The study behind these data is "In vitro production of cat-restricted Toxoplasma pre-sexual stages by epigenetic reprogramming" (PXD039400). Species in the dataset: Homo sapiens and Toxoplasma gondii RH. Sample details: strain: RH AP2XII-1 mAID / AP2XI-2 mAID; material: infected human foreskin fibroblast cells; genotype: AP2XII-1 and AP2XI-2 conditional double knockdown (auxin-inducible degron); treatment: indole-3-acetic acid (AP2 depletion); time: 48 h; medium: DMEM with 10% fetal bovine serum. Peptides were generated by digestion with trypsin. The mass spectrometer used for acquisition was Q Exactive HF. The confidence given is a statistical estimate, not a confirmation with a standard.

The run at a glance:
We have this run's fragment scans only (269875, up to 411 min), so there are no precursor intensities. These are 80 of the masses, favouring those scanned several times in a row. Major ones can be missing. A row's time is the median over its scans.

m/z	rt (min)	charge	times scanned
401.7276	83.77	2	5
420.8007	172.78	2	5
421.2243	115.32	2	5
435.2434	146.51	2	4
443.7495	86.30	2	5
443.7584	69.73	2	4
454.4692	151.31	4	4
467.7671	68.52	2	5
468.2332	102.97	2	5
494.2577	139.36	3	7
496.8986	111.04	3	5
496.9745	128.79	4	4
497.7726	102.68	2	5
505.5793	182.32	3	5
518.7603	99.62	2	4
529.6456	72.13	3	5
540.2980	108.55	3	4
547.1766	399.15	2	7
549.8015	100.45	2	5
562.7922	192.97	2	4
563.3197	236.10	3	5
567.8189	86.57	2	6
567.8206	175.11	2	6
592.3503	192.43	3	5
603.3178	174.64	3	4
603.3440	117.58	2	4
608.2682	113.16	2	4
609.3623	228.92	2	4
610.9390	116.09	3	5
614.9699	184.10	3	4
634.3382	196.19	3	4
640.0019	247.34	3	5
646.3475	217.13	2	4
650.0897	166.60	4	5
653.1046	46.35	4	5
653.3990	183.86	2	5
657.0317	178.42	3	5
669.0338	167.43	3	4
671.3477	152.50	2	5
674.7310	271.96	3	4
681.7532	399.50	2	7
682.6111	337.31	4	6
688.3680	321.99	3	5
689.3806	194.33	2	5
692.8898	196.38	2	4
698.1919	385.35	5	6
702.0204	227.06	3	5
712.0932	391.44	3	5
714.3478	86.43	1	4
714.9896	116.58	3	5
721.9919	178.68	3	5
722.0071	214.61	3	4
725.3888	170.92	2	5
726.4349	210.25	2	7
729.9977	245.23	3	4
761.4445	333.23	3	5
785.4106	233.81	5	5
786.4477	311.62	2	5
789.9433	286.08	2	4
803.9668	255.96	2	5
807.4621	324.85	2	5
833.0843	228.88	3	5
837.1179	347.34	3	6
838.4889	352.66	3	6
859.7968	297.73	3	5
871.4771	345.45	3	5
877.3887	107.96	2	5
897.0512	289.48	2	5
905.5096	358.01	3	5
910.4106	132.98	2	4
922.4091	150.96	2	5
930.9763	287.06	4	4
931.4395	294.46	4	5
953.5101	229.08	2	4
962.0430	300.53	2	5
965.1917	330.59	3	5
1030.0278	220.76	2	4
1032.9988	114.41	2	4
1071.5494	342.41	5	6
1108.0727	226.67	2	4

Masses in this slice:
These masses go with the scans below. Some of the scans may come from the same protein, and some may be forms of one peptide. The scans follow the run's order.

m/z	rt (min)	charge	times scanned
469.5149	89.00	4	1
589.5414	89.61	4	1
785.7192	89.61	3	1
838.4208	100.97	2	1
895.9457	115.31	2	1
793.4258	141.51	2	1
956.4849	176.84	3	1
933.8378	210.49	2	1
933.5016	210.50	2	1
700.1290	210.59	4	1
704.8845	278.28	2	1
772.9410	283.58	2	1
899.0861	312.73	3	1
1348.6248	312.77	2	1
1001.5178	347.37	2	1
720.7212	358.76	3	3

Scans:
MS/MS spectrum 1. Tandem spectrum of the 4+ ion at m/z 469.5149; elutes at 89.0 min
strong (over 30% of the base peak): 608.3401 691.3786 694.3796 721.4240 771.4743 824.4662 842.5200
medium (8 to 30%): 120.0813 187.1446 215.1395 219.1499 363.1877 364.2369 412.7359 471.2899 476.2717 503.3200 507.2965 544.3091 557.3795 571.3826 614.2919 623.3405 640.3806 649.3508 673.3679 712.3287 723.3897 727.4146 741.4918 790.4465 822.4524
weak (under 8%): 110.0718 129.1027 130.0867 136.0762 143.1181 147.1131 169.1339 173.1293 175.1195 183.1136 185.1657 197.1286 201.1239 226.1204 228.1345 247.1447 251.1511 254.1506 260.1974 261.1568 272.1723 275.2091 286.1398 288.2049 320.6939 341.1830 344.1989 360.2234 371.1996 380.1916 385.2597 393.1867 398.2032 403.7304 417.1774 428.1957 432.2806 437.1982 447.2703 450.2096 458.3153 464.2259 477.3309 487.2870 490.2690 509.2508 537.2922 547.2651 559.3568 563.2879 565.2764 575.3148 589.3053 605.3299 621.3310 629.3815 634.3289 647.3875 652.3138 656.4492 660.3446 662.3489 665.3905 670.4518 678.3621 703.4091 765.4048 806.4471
Matched peaks:
147.1131 → y1 +K
260.1974 → y2 +L
432.2806 → y4 +AT
503.3200 → y5 +A
640.3806 → y6 +H
320.6939 → y6^2+
727.4146 → y7 +S
824.4662 → y8 +P
412.7359 → y8^2+
364.2369 → b3 +LLH
129.1027 → y1-H2O
130.0867 → y1-NH3
806.4471 → y8-H2O
403.7304 → y8-H2O^2+
647.3875 → b6-H2O
393.1867 → PSHA internal
464.2259 → PSHAA internal
565.2764 → PSHAAT internal
110.0718 → imm H
Ranking:
- LLHLTSASDLPSHAATLK: almost certain
From: Peptidase C78 domain-containing protein (BN1205_038270, B9Q0L1, Toxoplasma gondii)
Apparently also in the isolation window: TLITFVNK (2+, m/z 468.28): b2 215.1395, y2 261.1568, y3 360.2234, y4 507.2965, y5 608.3401, y6 721.4240

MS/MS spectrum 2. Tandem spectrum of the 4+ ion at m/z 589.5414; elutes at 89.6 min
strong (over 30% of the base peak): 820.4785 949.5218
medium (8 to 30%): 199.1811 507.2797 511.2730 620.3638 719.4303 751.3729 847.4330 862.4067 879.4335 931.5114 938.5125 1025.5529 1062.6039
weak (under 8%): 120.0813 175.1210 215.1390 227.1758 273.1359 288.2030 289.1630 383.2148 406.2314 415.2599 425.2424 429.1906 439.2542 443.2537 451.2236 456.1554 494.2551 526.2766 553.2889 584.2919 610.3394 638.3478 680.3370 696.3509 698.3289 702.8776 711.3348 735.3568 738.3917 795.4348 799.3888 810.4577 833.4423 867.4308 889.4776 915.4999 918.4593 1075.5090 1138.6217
Matched peaks:
175.1210 → y1 +R
383.2148 → y3 +HA
511.2730 → y4 +Q
610.3394 → y5 +V
810.4577 → y7 +SL
938.5125 → y9 +GA
1025.5529 → y10 +S
1138.6217 → y11 +L
638.3478 → y12^2+ +H
702.8776 → y13^2+ +E
738.3917 → y14^2+ +A
494.2551 → y4-NH3
Ranking:
- EC[+57.0215]TTSSTLAEHLSGASLVQHAR: almost certain
From: SAG-related sequence SRS20A (TGRH88_026130, A0A7J6K9T5, Toxoplasma gondii)
Apparently also in the isolation window: LLETVLTSTAK (2+, m/z 588.35): b2 227.1758, y4 406.2314, y5 507.2797, y6 620.3638, y7 719.4303, y8 820.4785, y9 949.5218, y10 1062.6039

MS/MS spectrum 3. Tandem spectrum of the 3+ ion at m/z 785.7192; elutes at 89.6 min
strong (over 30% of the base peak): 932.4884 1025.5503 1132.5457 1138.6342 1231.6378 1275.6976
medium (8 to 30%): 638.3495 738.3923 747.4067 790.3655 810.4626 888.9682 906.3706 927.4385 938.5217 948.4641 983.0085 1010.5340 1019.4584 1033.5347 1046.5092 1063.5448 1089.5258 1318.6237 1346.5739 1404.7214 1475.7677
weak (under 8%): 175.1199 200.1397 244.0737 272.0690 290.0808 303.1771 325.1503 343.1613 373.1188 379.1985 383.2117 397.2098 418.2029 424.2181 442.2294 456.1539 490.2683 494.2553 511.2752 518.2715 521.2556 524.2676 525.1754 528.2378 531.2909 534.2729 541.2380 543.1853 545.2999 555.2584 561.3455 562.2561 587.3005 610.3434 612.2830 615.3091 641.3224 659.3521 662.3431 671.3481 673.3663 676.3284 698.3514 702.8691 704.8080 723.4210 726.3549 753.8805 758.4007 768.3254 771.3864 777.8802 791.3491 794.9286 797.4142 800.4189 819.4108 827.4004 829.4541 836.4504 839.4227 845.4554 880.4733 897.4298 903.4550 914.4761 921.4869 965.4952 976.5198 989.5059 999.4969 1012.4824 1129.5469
The same neutral mass as scan 2, at another charge and at about the same time. Shared peaks include that scan's y5, y7, y9, y10, y11, y12^2+, y13^2+ and y14^2+.
Matched peaks:
175.1199 → y1 +R
383.2117 → y3 +HA
511.2752 → y4 +Q
610.3434 → y5 +V
723.4210 → y6 +L
810.4626 → y7 +S
938.5217 → y9 +GA
1025.5503 → y10 +S
1138.6342 → y11 +L
1275.6976 → y12 +H
638.3495 → y12^2+
1404.7214 → y13 +E
702.8691 → y13^2+
1475.7677 → y14 +A
738.3923 → y14^2+
794.9286 → y15^2+ +L
845.4554 → y16^2+ +T
888.9682 → y17^2+ +S
932.4884 → y18^2+ +S
983.0085 → y19^2+ +T
1033.5347 → y20^2+ +T
290.0808 → b2 +EC[+57.0215]
494.2553 → y4-NH3
921.4869 → y9-NH3
836.4504 → y16-H2O^2+
880.4733 → y17-NH3^2+
272.0690 → b2-H2O
373.1188 → b3-H2O
1046.5092 → b20-H2O^2+
Ranking:
- EC[+57.0215]TTSSTLAEHLSGASLVQHAR: almost certain
From: SAG-related sequence SRS20A (TGRH88_026130, A0A7J6K9T5, Toxoplasma gondii)

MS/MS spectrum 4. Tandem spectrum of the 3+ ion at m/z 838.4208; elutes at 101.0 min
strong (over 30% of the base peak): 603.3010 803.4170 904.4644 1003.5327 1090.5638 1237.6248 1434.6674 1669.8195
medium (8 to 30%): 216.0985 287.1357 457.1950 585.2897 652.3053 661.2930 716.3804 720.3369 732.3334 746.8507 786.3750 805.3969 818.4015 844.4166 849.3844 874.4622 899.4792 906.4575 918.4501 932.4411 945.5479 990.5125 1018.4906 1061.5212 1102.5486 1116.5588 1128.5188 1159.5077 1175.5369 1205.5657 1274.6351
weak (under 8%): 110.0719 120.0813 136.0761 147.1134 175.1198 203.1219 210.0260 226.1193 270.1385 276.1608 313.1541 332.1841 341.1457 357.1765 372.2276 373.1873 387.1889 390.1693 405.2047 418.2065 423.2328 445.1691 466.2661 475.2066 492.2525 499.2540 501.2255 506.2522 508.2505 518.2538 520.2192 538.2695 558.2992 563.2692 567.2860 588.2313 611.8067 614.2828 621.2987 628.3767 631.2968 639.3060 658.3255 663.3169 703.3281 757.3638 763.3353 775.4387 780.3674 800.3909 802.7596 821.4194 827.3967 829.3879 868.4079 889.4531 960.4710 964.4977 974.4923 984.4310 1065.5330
Matched peaks:
147.1134 → y1 +K
276.1608 → y2 +E
405.2047 → y3 +E
506.2522 → y4 +T
603.3010 → y5 +P
716.3804 → y6 +L
803.4170 → y7 +S
904.4644 → y8 +T
1003.5327 → y9 +V
1090.5638 → y10 +S
1237.6248 → y11 +F
1669.8195 → y15
899.4792 → y16^2+ +K
216.0985 → b2 +TN
287.1357 → b3 +A
588.2313 → b6 +ADD
844.4166 → b8 +KK
805.3969 → b15^2+
387.1889 → y3-H2O
585.2897 → y5-H2O
341.1457 → b4-NH3
827.3967 → b8-NH3
746.8507 → b14-H2O^2+
372.2276 → DKK internal
457.1950 → PTEE internal
120.0813 → imm F
136.0761 → imm Y
Ranking:
- TNAADDKKPAYTFSVTSLPTEEK: almost certain
From: SAG-related sequence SRS20A (TGRH88_026130, A0A7J6K9T5, Toxoplasma gondii)

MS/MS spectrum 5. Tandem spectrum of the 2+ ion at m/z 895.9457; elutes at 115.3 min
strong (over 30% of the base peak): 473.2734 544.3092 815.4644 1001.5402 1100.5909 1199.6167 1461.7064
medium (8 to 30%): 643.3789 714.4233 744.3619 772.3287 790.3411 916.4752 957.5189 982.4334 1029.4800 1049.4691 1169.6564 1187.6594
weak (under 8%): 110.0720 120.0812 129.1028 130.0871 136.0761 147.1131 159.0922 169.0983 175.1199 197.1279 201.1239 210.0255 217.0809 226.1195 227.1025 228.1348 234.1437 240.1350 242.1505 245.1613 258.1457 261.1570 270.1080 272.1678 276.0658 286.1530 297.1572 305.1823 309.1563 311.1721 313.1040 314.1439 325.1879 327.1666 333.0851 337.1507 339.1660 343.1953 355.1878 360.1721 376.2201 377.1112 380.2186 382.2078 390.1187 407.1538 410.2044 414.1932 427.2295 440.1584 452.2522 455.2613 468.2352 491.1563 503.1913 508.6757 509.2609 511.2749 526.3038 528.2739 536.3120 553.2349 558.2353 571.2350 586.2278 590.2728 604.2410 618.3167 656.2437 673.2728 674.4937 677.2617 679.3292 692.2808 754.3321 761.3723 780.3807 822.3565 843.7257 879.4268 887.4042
Matched peaks:
147.1131 → y1 +K
234.1437 → y2 +S
305.1823 → y3 +A
376.2201 → y4 +A
473.2734 → y5 +P
544.3092 → y6 +A
643.3789 → y7 +V
815.4644 → y9 +TA
1001.5402 → y10 +W
228.1348 → b3 +LGG
503.1913 → b5 +C[+57.0215]D
604.2410 → b6 +T
790.3411 → b8 +SV
129.1028 → y1-H2O
130.0871 → y1-NH3
455.2613 → y5-H2O
526.3038 → y6-H2O
586.2278 → b6-H2O
772.3287 → b8-H2O
169.0983 → AP internal
217.0809 → DT internal
240.1350 → APA internal
242.1505 → AVA internal
276.0658 → C[+57.0215]D internal
286.1530 → VW internal
311.1721 → APAA internal
327.1666 → PAAS internal
333.0851 → GC[+57.0215]D internal
377.1112 → C[+57.0215]DT internal
159.0922 → imm W
Ranking:
- LGGC[+57.0215]DTSVWTAVAPAASK: almost certain
From: Peptidase C78 domain-containing protein (BN1205_038270, B9Q0L1, Toxoplasma gondii)

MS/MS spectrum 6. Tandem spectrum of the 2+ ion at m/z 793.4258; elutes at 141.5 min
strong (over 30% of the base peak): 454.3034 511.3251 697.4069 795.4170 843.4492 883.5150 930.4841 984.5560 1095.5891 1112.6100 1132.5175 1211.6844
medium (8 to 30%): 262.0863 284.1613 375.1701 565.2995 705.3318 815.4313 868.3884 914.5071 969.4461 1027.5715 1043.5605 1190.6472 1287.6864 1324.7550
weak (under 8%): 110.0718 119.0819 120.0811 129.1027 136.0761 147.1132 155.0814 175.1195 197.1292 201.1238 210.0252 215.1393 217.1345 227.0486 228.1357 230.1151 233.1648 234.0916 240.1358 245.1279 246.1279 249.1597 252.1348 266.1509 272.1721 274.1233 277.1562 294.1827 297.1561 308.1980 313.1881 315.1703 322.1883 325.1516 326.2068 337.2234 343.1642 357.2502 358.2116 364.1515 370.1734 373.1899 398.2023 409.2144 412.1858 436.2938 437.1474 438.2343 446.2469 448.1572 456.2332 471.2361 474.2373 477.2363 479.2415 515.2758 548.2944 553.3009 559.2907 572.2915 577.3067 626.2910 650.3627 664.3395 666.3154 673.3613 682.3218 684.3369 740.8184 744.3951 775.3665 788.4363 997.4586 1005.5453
Matched peaks:
147.1132 → y1 +K
357.2502 → y3 +PI
454.3034 → y4 +P
511.3251 → y5 +G
697.4069 → y6 +W
883.5150 → y8 +SV
984.5560 → y9 +T
1112.6100 → y10 +Q
1211.6844 → y11 +V
1324.7550 → y12 +I
262.0863 → b2 +TC[+57.0215]
375.1701 → b3 +I
474.2373 → b4 +V
129.1027 → y1-H2O
436.2938 → y4-H2O
1095.5891 → y10-NH3
548.2944 → y10-NH3^2+
456.2332 → b4-H2O
234.0916 → a2
446.2469 → a4
155.0814 → GP internal
228.1357 → VQ internal
230.1151 → QT internal
246.1279 → C[+57.0215]I-CO internal
252.1348 → GPP internal
274.1233 → C[+57.0215]I internal
308.1980 → PPI internal
373.1899 → C[+57.0215]IV internal
Ranking:
- TC[+57.0215]IVQTSVWGPPIK: almost certain
From: SAG-related sequence SRS20A (TGRH88_026130, A0A7J6K9T5, Toxoplasma gondii)

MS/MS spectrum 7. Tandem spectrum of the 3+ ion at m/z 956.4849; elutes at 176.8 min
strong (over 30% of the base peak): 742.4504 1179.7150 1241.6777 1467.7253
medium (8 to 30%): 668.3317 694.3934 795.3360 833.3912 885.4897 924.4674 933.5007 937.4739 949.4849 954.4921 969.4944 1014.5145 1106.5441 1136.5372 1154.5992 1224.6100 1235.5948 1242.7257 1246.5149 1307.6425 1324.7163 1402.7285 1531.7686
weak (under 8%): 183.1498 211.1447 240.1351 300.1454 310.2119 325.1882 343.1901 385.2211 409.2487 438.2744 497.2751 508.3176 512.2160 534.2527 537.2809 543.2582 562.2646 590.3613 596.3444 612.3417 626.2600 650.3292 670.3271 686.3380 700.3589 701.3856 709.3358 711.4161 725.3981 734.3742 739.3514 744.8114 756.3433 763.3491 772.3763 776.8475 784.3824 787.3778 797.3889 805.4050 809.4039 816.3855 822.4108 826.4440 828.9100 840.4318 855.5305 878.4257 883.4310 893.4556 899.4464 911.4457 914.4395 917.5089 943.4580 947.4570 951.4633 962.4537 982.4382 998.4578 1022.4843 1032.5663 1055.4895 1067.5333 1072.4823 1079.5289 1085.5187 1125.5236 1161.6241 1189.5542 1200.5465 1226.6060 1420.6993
Matched peaks:
742.4504 → y7
855.5305 → y8 +I
1179.7150 → y11 +PLN
590.3613 → y11^2+
409.2487 → b4
508.3176 → b5 +V
668.3317 → b6 +C[+57.0215]
797.3889 → b7 +E
911.4457 → b8 +N
998.4578 → b9 +S
650.3292 → b6-H2O
310.2119 → PIV internal
325.1882 → PLN internal
438.2744 → PLNI internal
497.2751 → PNATL internal
596.3444 → PNATLV internal
Ranking:
- TPPIVC[+57.0215]ENSSC[+57.0215]TNEVPLNIPNATLVK: highly likely
From: SAG-related sequence SRS20A (TGRH88_026130, A0A7J6K9T5, Toxoplasma gondii)

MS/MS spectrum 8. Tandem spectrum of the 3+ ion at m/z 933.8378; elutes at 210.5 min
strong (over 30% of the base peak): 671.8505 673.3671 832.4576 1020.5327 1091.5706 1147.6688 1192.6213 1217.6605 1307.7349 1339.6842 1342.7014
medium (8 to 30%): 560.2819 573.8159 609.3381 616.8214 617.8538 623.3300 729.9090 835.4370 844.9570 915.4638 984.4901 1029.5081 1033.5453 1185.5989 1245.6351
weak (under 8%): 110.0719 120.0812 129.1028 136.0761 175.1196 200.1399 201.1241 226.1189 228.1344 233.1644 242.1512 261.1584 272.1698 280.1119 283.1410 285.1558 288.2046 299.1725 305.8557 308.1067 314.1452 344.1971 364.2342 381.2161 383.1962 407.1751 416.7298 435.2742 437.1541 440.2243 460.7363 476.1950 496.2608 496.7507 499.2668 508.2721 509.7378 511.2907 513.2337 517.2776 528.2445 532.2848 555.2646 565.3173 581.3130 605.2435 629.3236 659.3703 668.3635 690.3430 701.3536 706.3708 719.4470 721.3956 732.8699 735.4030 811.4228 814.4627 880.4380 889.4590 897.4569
Matched peaks:
175.1196 → y1 +R
288.2046 → y2 +L
735.4030 → y7
832.4576 → y8 +P
416.7298 → y8^2+
1020.5327 → y10 +ST
1091.5706 → y11 +A
1192.6213 → y12 +T
1339.6842 → y13 +F
1342.7014 → y25^2+
364.2342 → b3 +LLH
435.2742 → b4 +A
835.4370 → b7 +ERD
1033.5453 → b9 +PT
517.2776 → b9^2+
573.8159 → b10^2+ +L
1217.6605 → b11 +A
609.3381 → b11^2+
673.3671 → b12^2+ +Q
729.9090 → b13^2+ +L
915.4638 → b8-NH3
508.2721 → b9-H2O^2+
721.3956 → b13-NH3^2+
844.9570 → b15-H2O^2+
201.1241 → SL internal
233.1644 → LF-CO internal
242.1512 → QL internal
261.1584 → LF internal
511.2907 → PTLAQ internal
110.0719 → imm H
120.0812 → imm F
Ranking:
- LLHAERDPTLAQLFTASTPSVSSSLR picked at isotope +2: almost certain
From: Peptidase C78 domain-containing protein (BN1205_038270, B9Q0L1, Toxoplasma gondii)

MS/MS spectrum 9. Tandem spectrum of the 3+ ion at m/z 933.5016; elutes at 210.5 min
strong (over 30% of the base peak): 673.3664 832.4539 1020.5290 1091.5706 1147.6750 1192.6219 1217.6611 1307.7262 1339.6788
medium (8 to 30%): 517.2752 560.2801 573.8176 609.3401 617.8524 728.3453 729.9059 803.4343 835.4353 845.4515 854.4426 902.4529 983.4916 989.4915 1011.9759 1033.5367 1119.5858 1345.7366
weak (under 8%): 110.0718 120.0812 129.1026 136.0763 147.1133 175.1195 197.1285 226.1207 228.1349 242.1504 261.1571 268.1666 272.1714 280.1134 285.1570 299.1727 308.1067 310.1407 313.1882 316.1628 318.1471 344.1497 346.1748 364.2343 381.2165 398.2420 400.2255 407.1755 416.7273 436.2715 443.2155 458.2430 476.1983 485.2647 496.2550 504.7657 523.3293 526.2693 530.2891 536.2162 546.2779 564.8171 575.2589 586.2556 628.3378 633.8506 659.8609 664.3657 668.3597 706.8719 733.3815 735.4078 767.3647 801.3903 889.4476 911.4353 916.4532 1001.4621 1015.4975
Matched peaks:
175.1195 → y1 +R
735.4078 → y7
832.4539 → y8 +P
416.7273 → y8^2+
1020.5290 → y10 +ST
1091.5706 → y11 +A
546.2779 → y11^2+
1192.6219 → y12 +T
1339.6788 → y13 +F
364.2343 → b3 +LLH
835.4353 → b7
1033.5367 → b9 +PT
517.2752 → b9^2+
573.8176 → b10^2+ +L
1217.6611 → b11 +A
609.3401 → b11^2+
1345.7366 → b12 +Q
673.3664 → b12^2+
729.9059 → b13^2+ +L
803.4343 → b14^2+ +F
458.2430 → b8-NH3^2+
564.8171 → b10-H2O^2+
664.3657 → b12-H2O^2+
845.4515 → b15-NH3^2+
242.1504 → QL internal
313.1882 → LAQ internal
110.0718 → imm H
120.0812 → imm F
Ranking:
- LLHAERDPTLAQLFTASTPSVSSSLR picked at isotope +1: almost certain
From: Peptidase C78 domain-containing protein (BN1205_038270, B9Q0L1, Toxoplasma gondii)

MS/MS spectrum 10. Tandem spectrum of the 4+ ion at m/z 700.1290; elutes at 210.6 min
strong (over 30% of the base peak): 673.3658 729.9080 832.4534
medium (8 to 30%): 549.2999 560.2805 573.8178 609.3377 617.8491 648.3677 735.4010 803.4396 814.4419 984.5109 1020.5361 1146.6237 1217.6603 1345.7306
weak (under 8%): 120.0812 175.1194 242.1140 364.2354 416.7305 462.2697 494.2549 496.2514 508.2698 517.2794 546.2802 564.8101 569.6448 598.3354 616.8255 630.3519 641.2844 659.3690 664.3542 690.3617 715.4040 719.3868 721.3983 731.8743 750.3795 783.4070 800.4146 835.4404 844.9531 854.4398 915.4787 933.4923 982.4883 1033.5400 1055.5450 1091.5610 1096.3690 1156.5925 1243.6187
Matched peaks:
175.1194 → y1 +R
462.2697 → y4 +SSL
549.2999 → y5 +S
648.3677 → y6 +V
735.4010 → y7 +S
832.4534 → y8 +P
416.7305 → y8^2+
933.4923 → y9 +T
1020.5361 → y10 +S
1091.5610 → y11 +A
546.2802 → y11^2+
364.2354 → b3 +LLH
835.4404 → b7
1033.5400 → b9 +PT
517.2794 → b9^2+
1146.6237 → b10 +L
573.8178 → b10^2+
1217.6603 → b11 +A
609.3377 → b11^2+
1345.7306 → b12 +Q
673.3658 → b12^2+
729.9080 → b13^2+ +L
803.4396 → b14^2+ +F
569.6448 → b15^3+ +T
630.3519 → y6-H2O
814.4419 → y8-H2O
915.4787 → b8-NH3
508.2698 → b9-H2O^2+
564.8101 → b10-H2O^2+
664.3542 → b12-H2O^2+
721.3983 → b13-NH3^2+
844.9531 → b15-H2O^2+
120.0812 → imm F
Ranking:
- LLHAERDPTLAQLFTASTPSVSSSLR: almost certain
From: Peptidase C78 domain-containing protein (BN1205_038270, B9Q0L1, Toxoplasma gondii)

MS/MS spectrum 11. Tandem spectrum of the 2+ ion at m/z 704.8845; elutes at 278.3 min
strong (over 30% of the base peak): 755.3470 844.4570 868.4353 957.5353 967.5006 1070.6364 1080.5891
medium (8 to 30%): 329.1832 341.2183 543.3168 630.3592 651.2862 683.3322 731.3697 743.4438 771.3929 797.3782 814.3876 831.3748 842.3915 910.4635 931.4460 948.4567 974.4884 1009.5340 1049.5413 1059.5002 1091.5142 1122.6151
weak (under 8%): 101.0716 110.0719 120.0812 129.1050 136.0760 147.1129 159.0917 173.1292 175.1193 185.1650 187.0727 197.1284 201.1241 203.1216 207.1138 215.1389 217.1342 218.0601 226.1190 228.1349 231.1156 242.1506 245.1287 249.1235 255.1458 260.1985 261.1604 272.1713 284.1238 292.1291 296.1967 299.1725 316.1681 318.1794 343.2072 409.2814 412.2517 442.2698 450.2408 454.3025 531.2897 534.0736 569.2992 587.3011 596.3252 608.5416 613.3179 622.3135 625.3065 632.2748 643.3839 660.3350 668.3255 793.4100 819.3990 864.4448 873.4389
Matched peaks:
175.1193 → y1 +R
450.2408 → y3 +FQ
668.3255 → y4 +W[+31.9898]
755.3470 → y5 +S
868.4353 → y6 +I
967.5006 → y7 +V
1080.5891 → y8 +L
201.1241 → b2 +SL
329.1832 → b3 +Q
442.2698 → b4 +L
651.2862 → y4-NH3
173.1292 → a2
341.2183 → QLV internal
454.3025 → LQLV internal
101.0716 → imm Q
120.0812 → imm F
159.0917 → imm W
Ranking:
- SLQLVISW[+31.9898]FQR: highly likely
From: Peptidase C78 domain-containing protein (BN1205_038270, B9Q0L1, Toxoplasma gondii)

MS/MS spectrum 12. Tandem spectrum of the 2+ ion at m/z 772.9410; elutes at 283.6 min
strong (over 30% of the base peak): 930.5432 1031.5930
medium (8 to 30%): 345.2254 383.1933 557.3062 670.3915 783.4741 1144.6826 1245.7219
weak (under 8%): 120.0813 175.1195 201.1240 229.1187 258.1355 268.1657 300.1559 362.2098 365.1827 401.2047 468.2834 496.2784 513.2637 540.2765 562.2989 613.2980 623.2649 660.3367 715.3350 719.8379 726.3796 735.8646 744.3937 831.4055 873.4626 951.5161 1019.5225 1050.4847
Matched peaks:
175.1195 → y1 +R
345.2254 → y3 +GL
557.3062 → y5 +PD
670.3915 → y6 +L
783.4741 → y7 +I
930.5432 → y8 +F
1031.5930 → y9 +T
1144.6826 → y10 +I
1245.7219 → y11 +T
229.1187 → b2 +DL
300.1559 → b3 +A
401.2047 → b4 +T
540.2765 → y5-NH3
383.1933 → b4-H2O
496.2784 → b5-H2O
744.3937 → b7-H2O
201.1240 → a2
362.2098 → ITF internal
120.0813 → imm F
Ranking:
- DLATITFILPDGLR: almost certain
From: Peptidase C78 domain-containing protein (BN1205_038270, B9Q0L1, Toxoplasma gondii)

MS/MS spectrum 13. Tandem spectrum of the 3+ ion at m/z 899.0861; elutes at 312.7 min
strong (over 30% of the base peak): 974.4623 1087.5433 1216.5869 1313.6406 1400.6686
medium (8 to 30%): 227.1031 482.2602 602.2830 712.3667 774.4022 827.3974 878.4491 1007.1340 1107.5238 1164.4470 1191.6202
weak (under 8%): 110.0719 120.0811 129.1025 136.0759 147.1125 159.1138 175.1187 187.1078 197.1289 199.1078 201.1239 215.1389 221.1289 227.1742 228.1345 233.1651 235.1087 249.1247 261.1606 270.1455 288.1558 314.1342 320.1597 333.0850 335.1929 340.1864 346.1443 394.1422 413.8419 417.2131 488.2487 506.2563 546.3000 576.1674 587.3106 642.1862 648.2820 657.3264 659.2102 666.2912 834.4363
Matched peaks:
147.1125 → y1 +K
335.1929 → y3 +ST
482.2602 → y4 +F
712.3667 → y6 +MV
827.3974 → y7 +D
974.4623 → y8 +F
1087.5433 → y9 +L
1216.5869 → y10 +E
1313.6406 → y11 +P
657.3264 → y11^2+
1400.6686 → y12 +S
187.1078 → b2 +SV
288.1558 → b3 +T
506.2563 → b5 +FA
666.2912 → b6 +C[+57.0215]
129.1025 → y1-H2O
270.1455 → b3-H2O
417.2131 → b4-H2O
488.2487 → b5-H2O
648.2820 → b6-H2O
1164.4470 → b11-H2O
159.1138 → a2
197.1289 → TL-H2O internal
199.1078 → PE-CO internal
201.1239 → VT internal
215.1389 → TL internal
221.1289 → TF-CO internal
227.1031 → PE internal
233.1651 → LF-CO internal
235.1087 → FS internal
249.1247 → TF internal
261.1606 → LF internal
314.1342 → SPE internal
320.1597 → TFA internal
333.0850 → C[+57.0215]GD internal
340.1864 → PEL internal
346.1443 → DMV internal
394.1422 → FDM internal
602.2830 → PELFD internal
120.0811 → imm F
Ranking:
- SVTFAC[+57.0215]GDNETLSPELFDMVFSTK: almost certain
From: SAG-related sequence SRS20A (TGRH88_026130, A0A7J6K9T5, Toxoplasma gondii)

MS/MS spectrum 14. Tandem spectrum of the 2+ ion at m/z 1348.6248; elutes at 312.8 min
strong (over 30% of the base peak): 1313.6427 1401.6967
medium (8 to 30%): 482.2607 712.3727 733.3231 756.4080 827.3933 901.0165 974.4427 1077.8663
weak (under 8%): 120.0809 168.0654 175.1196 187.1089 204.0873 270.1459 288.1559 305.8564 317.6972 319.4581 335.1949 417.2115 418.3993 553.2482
Matched peaks:
335.1949 → y3 +STK
482.2607 → y4 +F
712.3727 → y6 +MV
827.3933 → y7 +D
1313.6427 → y11
187.1089 → b2 +SV
288.1559 → b3 +T
270.1459 → b3-H2O
417.2115 → b4-H2O
733.3231 → PELFDM internal
120.0809 → imm F
Ranking:
- SVTFAC[+57.0215]GDNETLSPELFDMVFSTK picked at isotope +1: highly likely
From: SAG-related sequence SRS20A (TGRH88_026130, A0A7J6K9T5, Toxoplasma gondii)

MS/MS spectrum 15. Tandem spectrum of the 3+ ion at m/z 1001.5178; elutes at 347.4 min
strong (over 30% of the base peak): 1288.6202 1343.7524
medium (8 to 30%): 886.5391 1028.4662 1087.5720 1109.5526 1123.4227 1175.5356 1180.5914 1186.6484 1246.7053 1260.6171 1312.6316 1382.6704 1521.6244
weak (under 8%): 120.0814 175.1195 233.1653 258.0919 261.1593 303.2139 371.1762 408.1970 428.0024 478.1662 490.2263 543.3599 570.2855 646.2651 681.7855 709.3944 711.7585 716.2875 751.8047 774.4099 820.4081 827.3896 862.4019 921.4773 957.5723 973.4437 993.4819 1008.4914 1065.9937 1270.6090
Matched peaks:
175.1195 → y1 +R
543.3599 → y5
886.5391 → y8 +TEL
957.5723 → y9 +A
1246.7053 → y12 +STT
1343.7524 → y13 +P
1028.4662 → b10
1175.5356 → b11 +F
1288.6202 → b12 +L
1270.6090 → b12-H2O
1260.6171 → a12
233.1653 → FL-CO internal
258.0919 → PC[+57.0215] internal
261.1593 → FL internal
371.1762 → LPC[+57.0215] internal
120.0814 → imm F
Ranking:
- ELAAGEDRADFLPC[+57.0215]LPSTTATELLAALR picked at isotope +1: highly likely
From: Peptidase C78 domain-containing protein (BN1205_038270, B9Q0L1, Toxoplasma gondii)

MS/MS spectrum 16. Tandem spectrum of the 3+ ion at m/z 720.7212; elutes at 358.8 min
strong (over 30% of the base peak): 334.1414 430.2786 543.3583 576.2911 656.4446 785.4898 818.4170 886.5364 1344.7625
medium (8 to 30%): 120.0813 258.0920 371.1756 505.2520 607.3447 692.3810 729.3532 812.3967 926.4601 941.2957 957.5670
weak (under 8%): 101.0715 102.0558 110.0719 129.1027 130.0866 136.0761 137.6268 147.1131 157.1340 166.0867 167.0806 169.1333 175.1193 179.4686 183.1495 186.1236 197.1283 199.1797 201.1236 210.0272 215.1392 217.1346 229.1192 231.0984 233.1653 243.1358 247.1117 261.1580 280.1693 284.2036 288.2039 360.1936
Matched peaks:
175.1193 → y1 +R
288.2039 → y2 +L
430.2786 → y4 +AA
543.3583 → y5 +L
656.4446 → y6 +L
785.4898 → y7 +E
886.5364 → y8 +T
957.5670 → y9 +A
334.1414 → b3 +ADF
215.1392 → EL-CO internal
231.0984 → TE internal
233.1653 → FL-CO internal
243.1358 → EL internal
258.0920 → PC[+57.0215] internal
261.1580 → FL internal
371.1756 → LPC[+57.0215] internal
102.0558 → imm E
120.0813 → imm F
Ranking:
- ADFLPC[+57.0215]LPSTTATELLAALR: highly likely
From: Peptidase C78 domain-containing protein (BN1205_038270, B9Q0L1, Toxoplasma gondii)

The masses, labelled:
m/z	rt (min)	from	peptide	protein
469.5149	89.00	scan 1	LLHLTSASDLPSHAATLK	Peptidase C78 domain-containing protein (B9Q0L1)
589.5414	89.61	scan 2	EC[+57.0215]TTSSTLAEHLSGASLVQHAR	SAG-related sequence SRS20A (A0A7J6K9T5)
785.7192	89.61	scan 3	EC[+57.0215]TTSSTLAEHLSGASLVQHAR	SAG-related sequence SRS20A (A0A7J6K9T5)
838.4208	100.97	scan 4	TNAADDKKPAYTFSVTSLPTEEK	SAG-related sequence SRS20A (A0A7J6K9T5)
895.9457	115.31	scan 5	LGGC[+57.0215]DTSVWTAVAPAASK	Peptidase C78 domain-containing protein (B9Q0L1)
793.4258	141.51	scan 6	TC[+57.0215]IVQTSVWGPPIK	SAG-related sequence SRS20A (A0A7J6K9T5)
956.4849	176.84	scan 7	TPPIVC[+57.0215]ENSSC[+57.0215]TNEVPLNIPNATLVK	SAG-related sequence SRS20A (A0A7J6K9T5)
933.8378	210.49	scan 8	LLHAERDPTLAQLFTASTPSVSSSLR picked at isotope +2	Peptidase C78 domain-containing protein (B9Q0L1)
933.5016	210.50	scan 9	LLHAERDPTLAQLFTASTPSVSSSLR picked at isotope +1	Peptidase C78 domain-containing protein (B9Q0L1)
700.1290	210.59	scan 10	LLHAERDPTLAQLFTASTPSVSSSLR	Peptidase C78 domain-containing protein (B9Q0L1)
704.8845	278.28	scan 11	SLQLVISW[+31.9898]FQR	Peptidase C78 domain-containing protein (B9Q0L1)
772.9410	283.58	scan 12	DLATITFILPDGLR	Peptidase C78 domain-containing protein (B9Q0L1)
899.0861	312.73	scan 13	SVTFAC[+57.0215]GDNETLSPELFDMVFSTK	SAG-related sequence SRS20A (A0A7J6K9T5)
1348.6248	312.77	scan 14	SVTFAC[+57.0215]GDNETLSPELFDMVFSTK picked at isotope +1	SAG-related sequence SRS20A (A0A7J6K9T5)
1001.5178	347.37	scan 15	ELAAGEDRADFLPC[+57.0215]LPSTTATELLAALR picked at isotope +1	Peptidase C78 domain-containing protein (B9Q0L1)
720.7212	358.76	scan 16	ADFLPC[+57.0215]LPSTTATELLAALR	Peptidase C78 domain-containing protein (B9Q0L1)

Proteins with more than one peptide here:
- Scans 1, 5, 8, 9, 10, 11, 12, 15 and 16: 7 peptides of Peptidase C78 domain-containing protein (BN1205_038270, B9Q0L1, Toxoplasma gondii). These scans cover residues 61-86, 92-105, 273-300, 342-359, 680-690 and 745-762 of its 853 residues.
- Scans 2, 3, 4, 6, 7, 13 and 14: 5 peptides of SAG-related sequence SRS20A (TGRH88_026130, A0A7J6K9T5, Toxoplasma gondii). These scans cover residues 77-102, 150-163 and 189-257 of its 328 residues.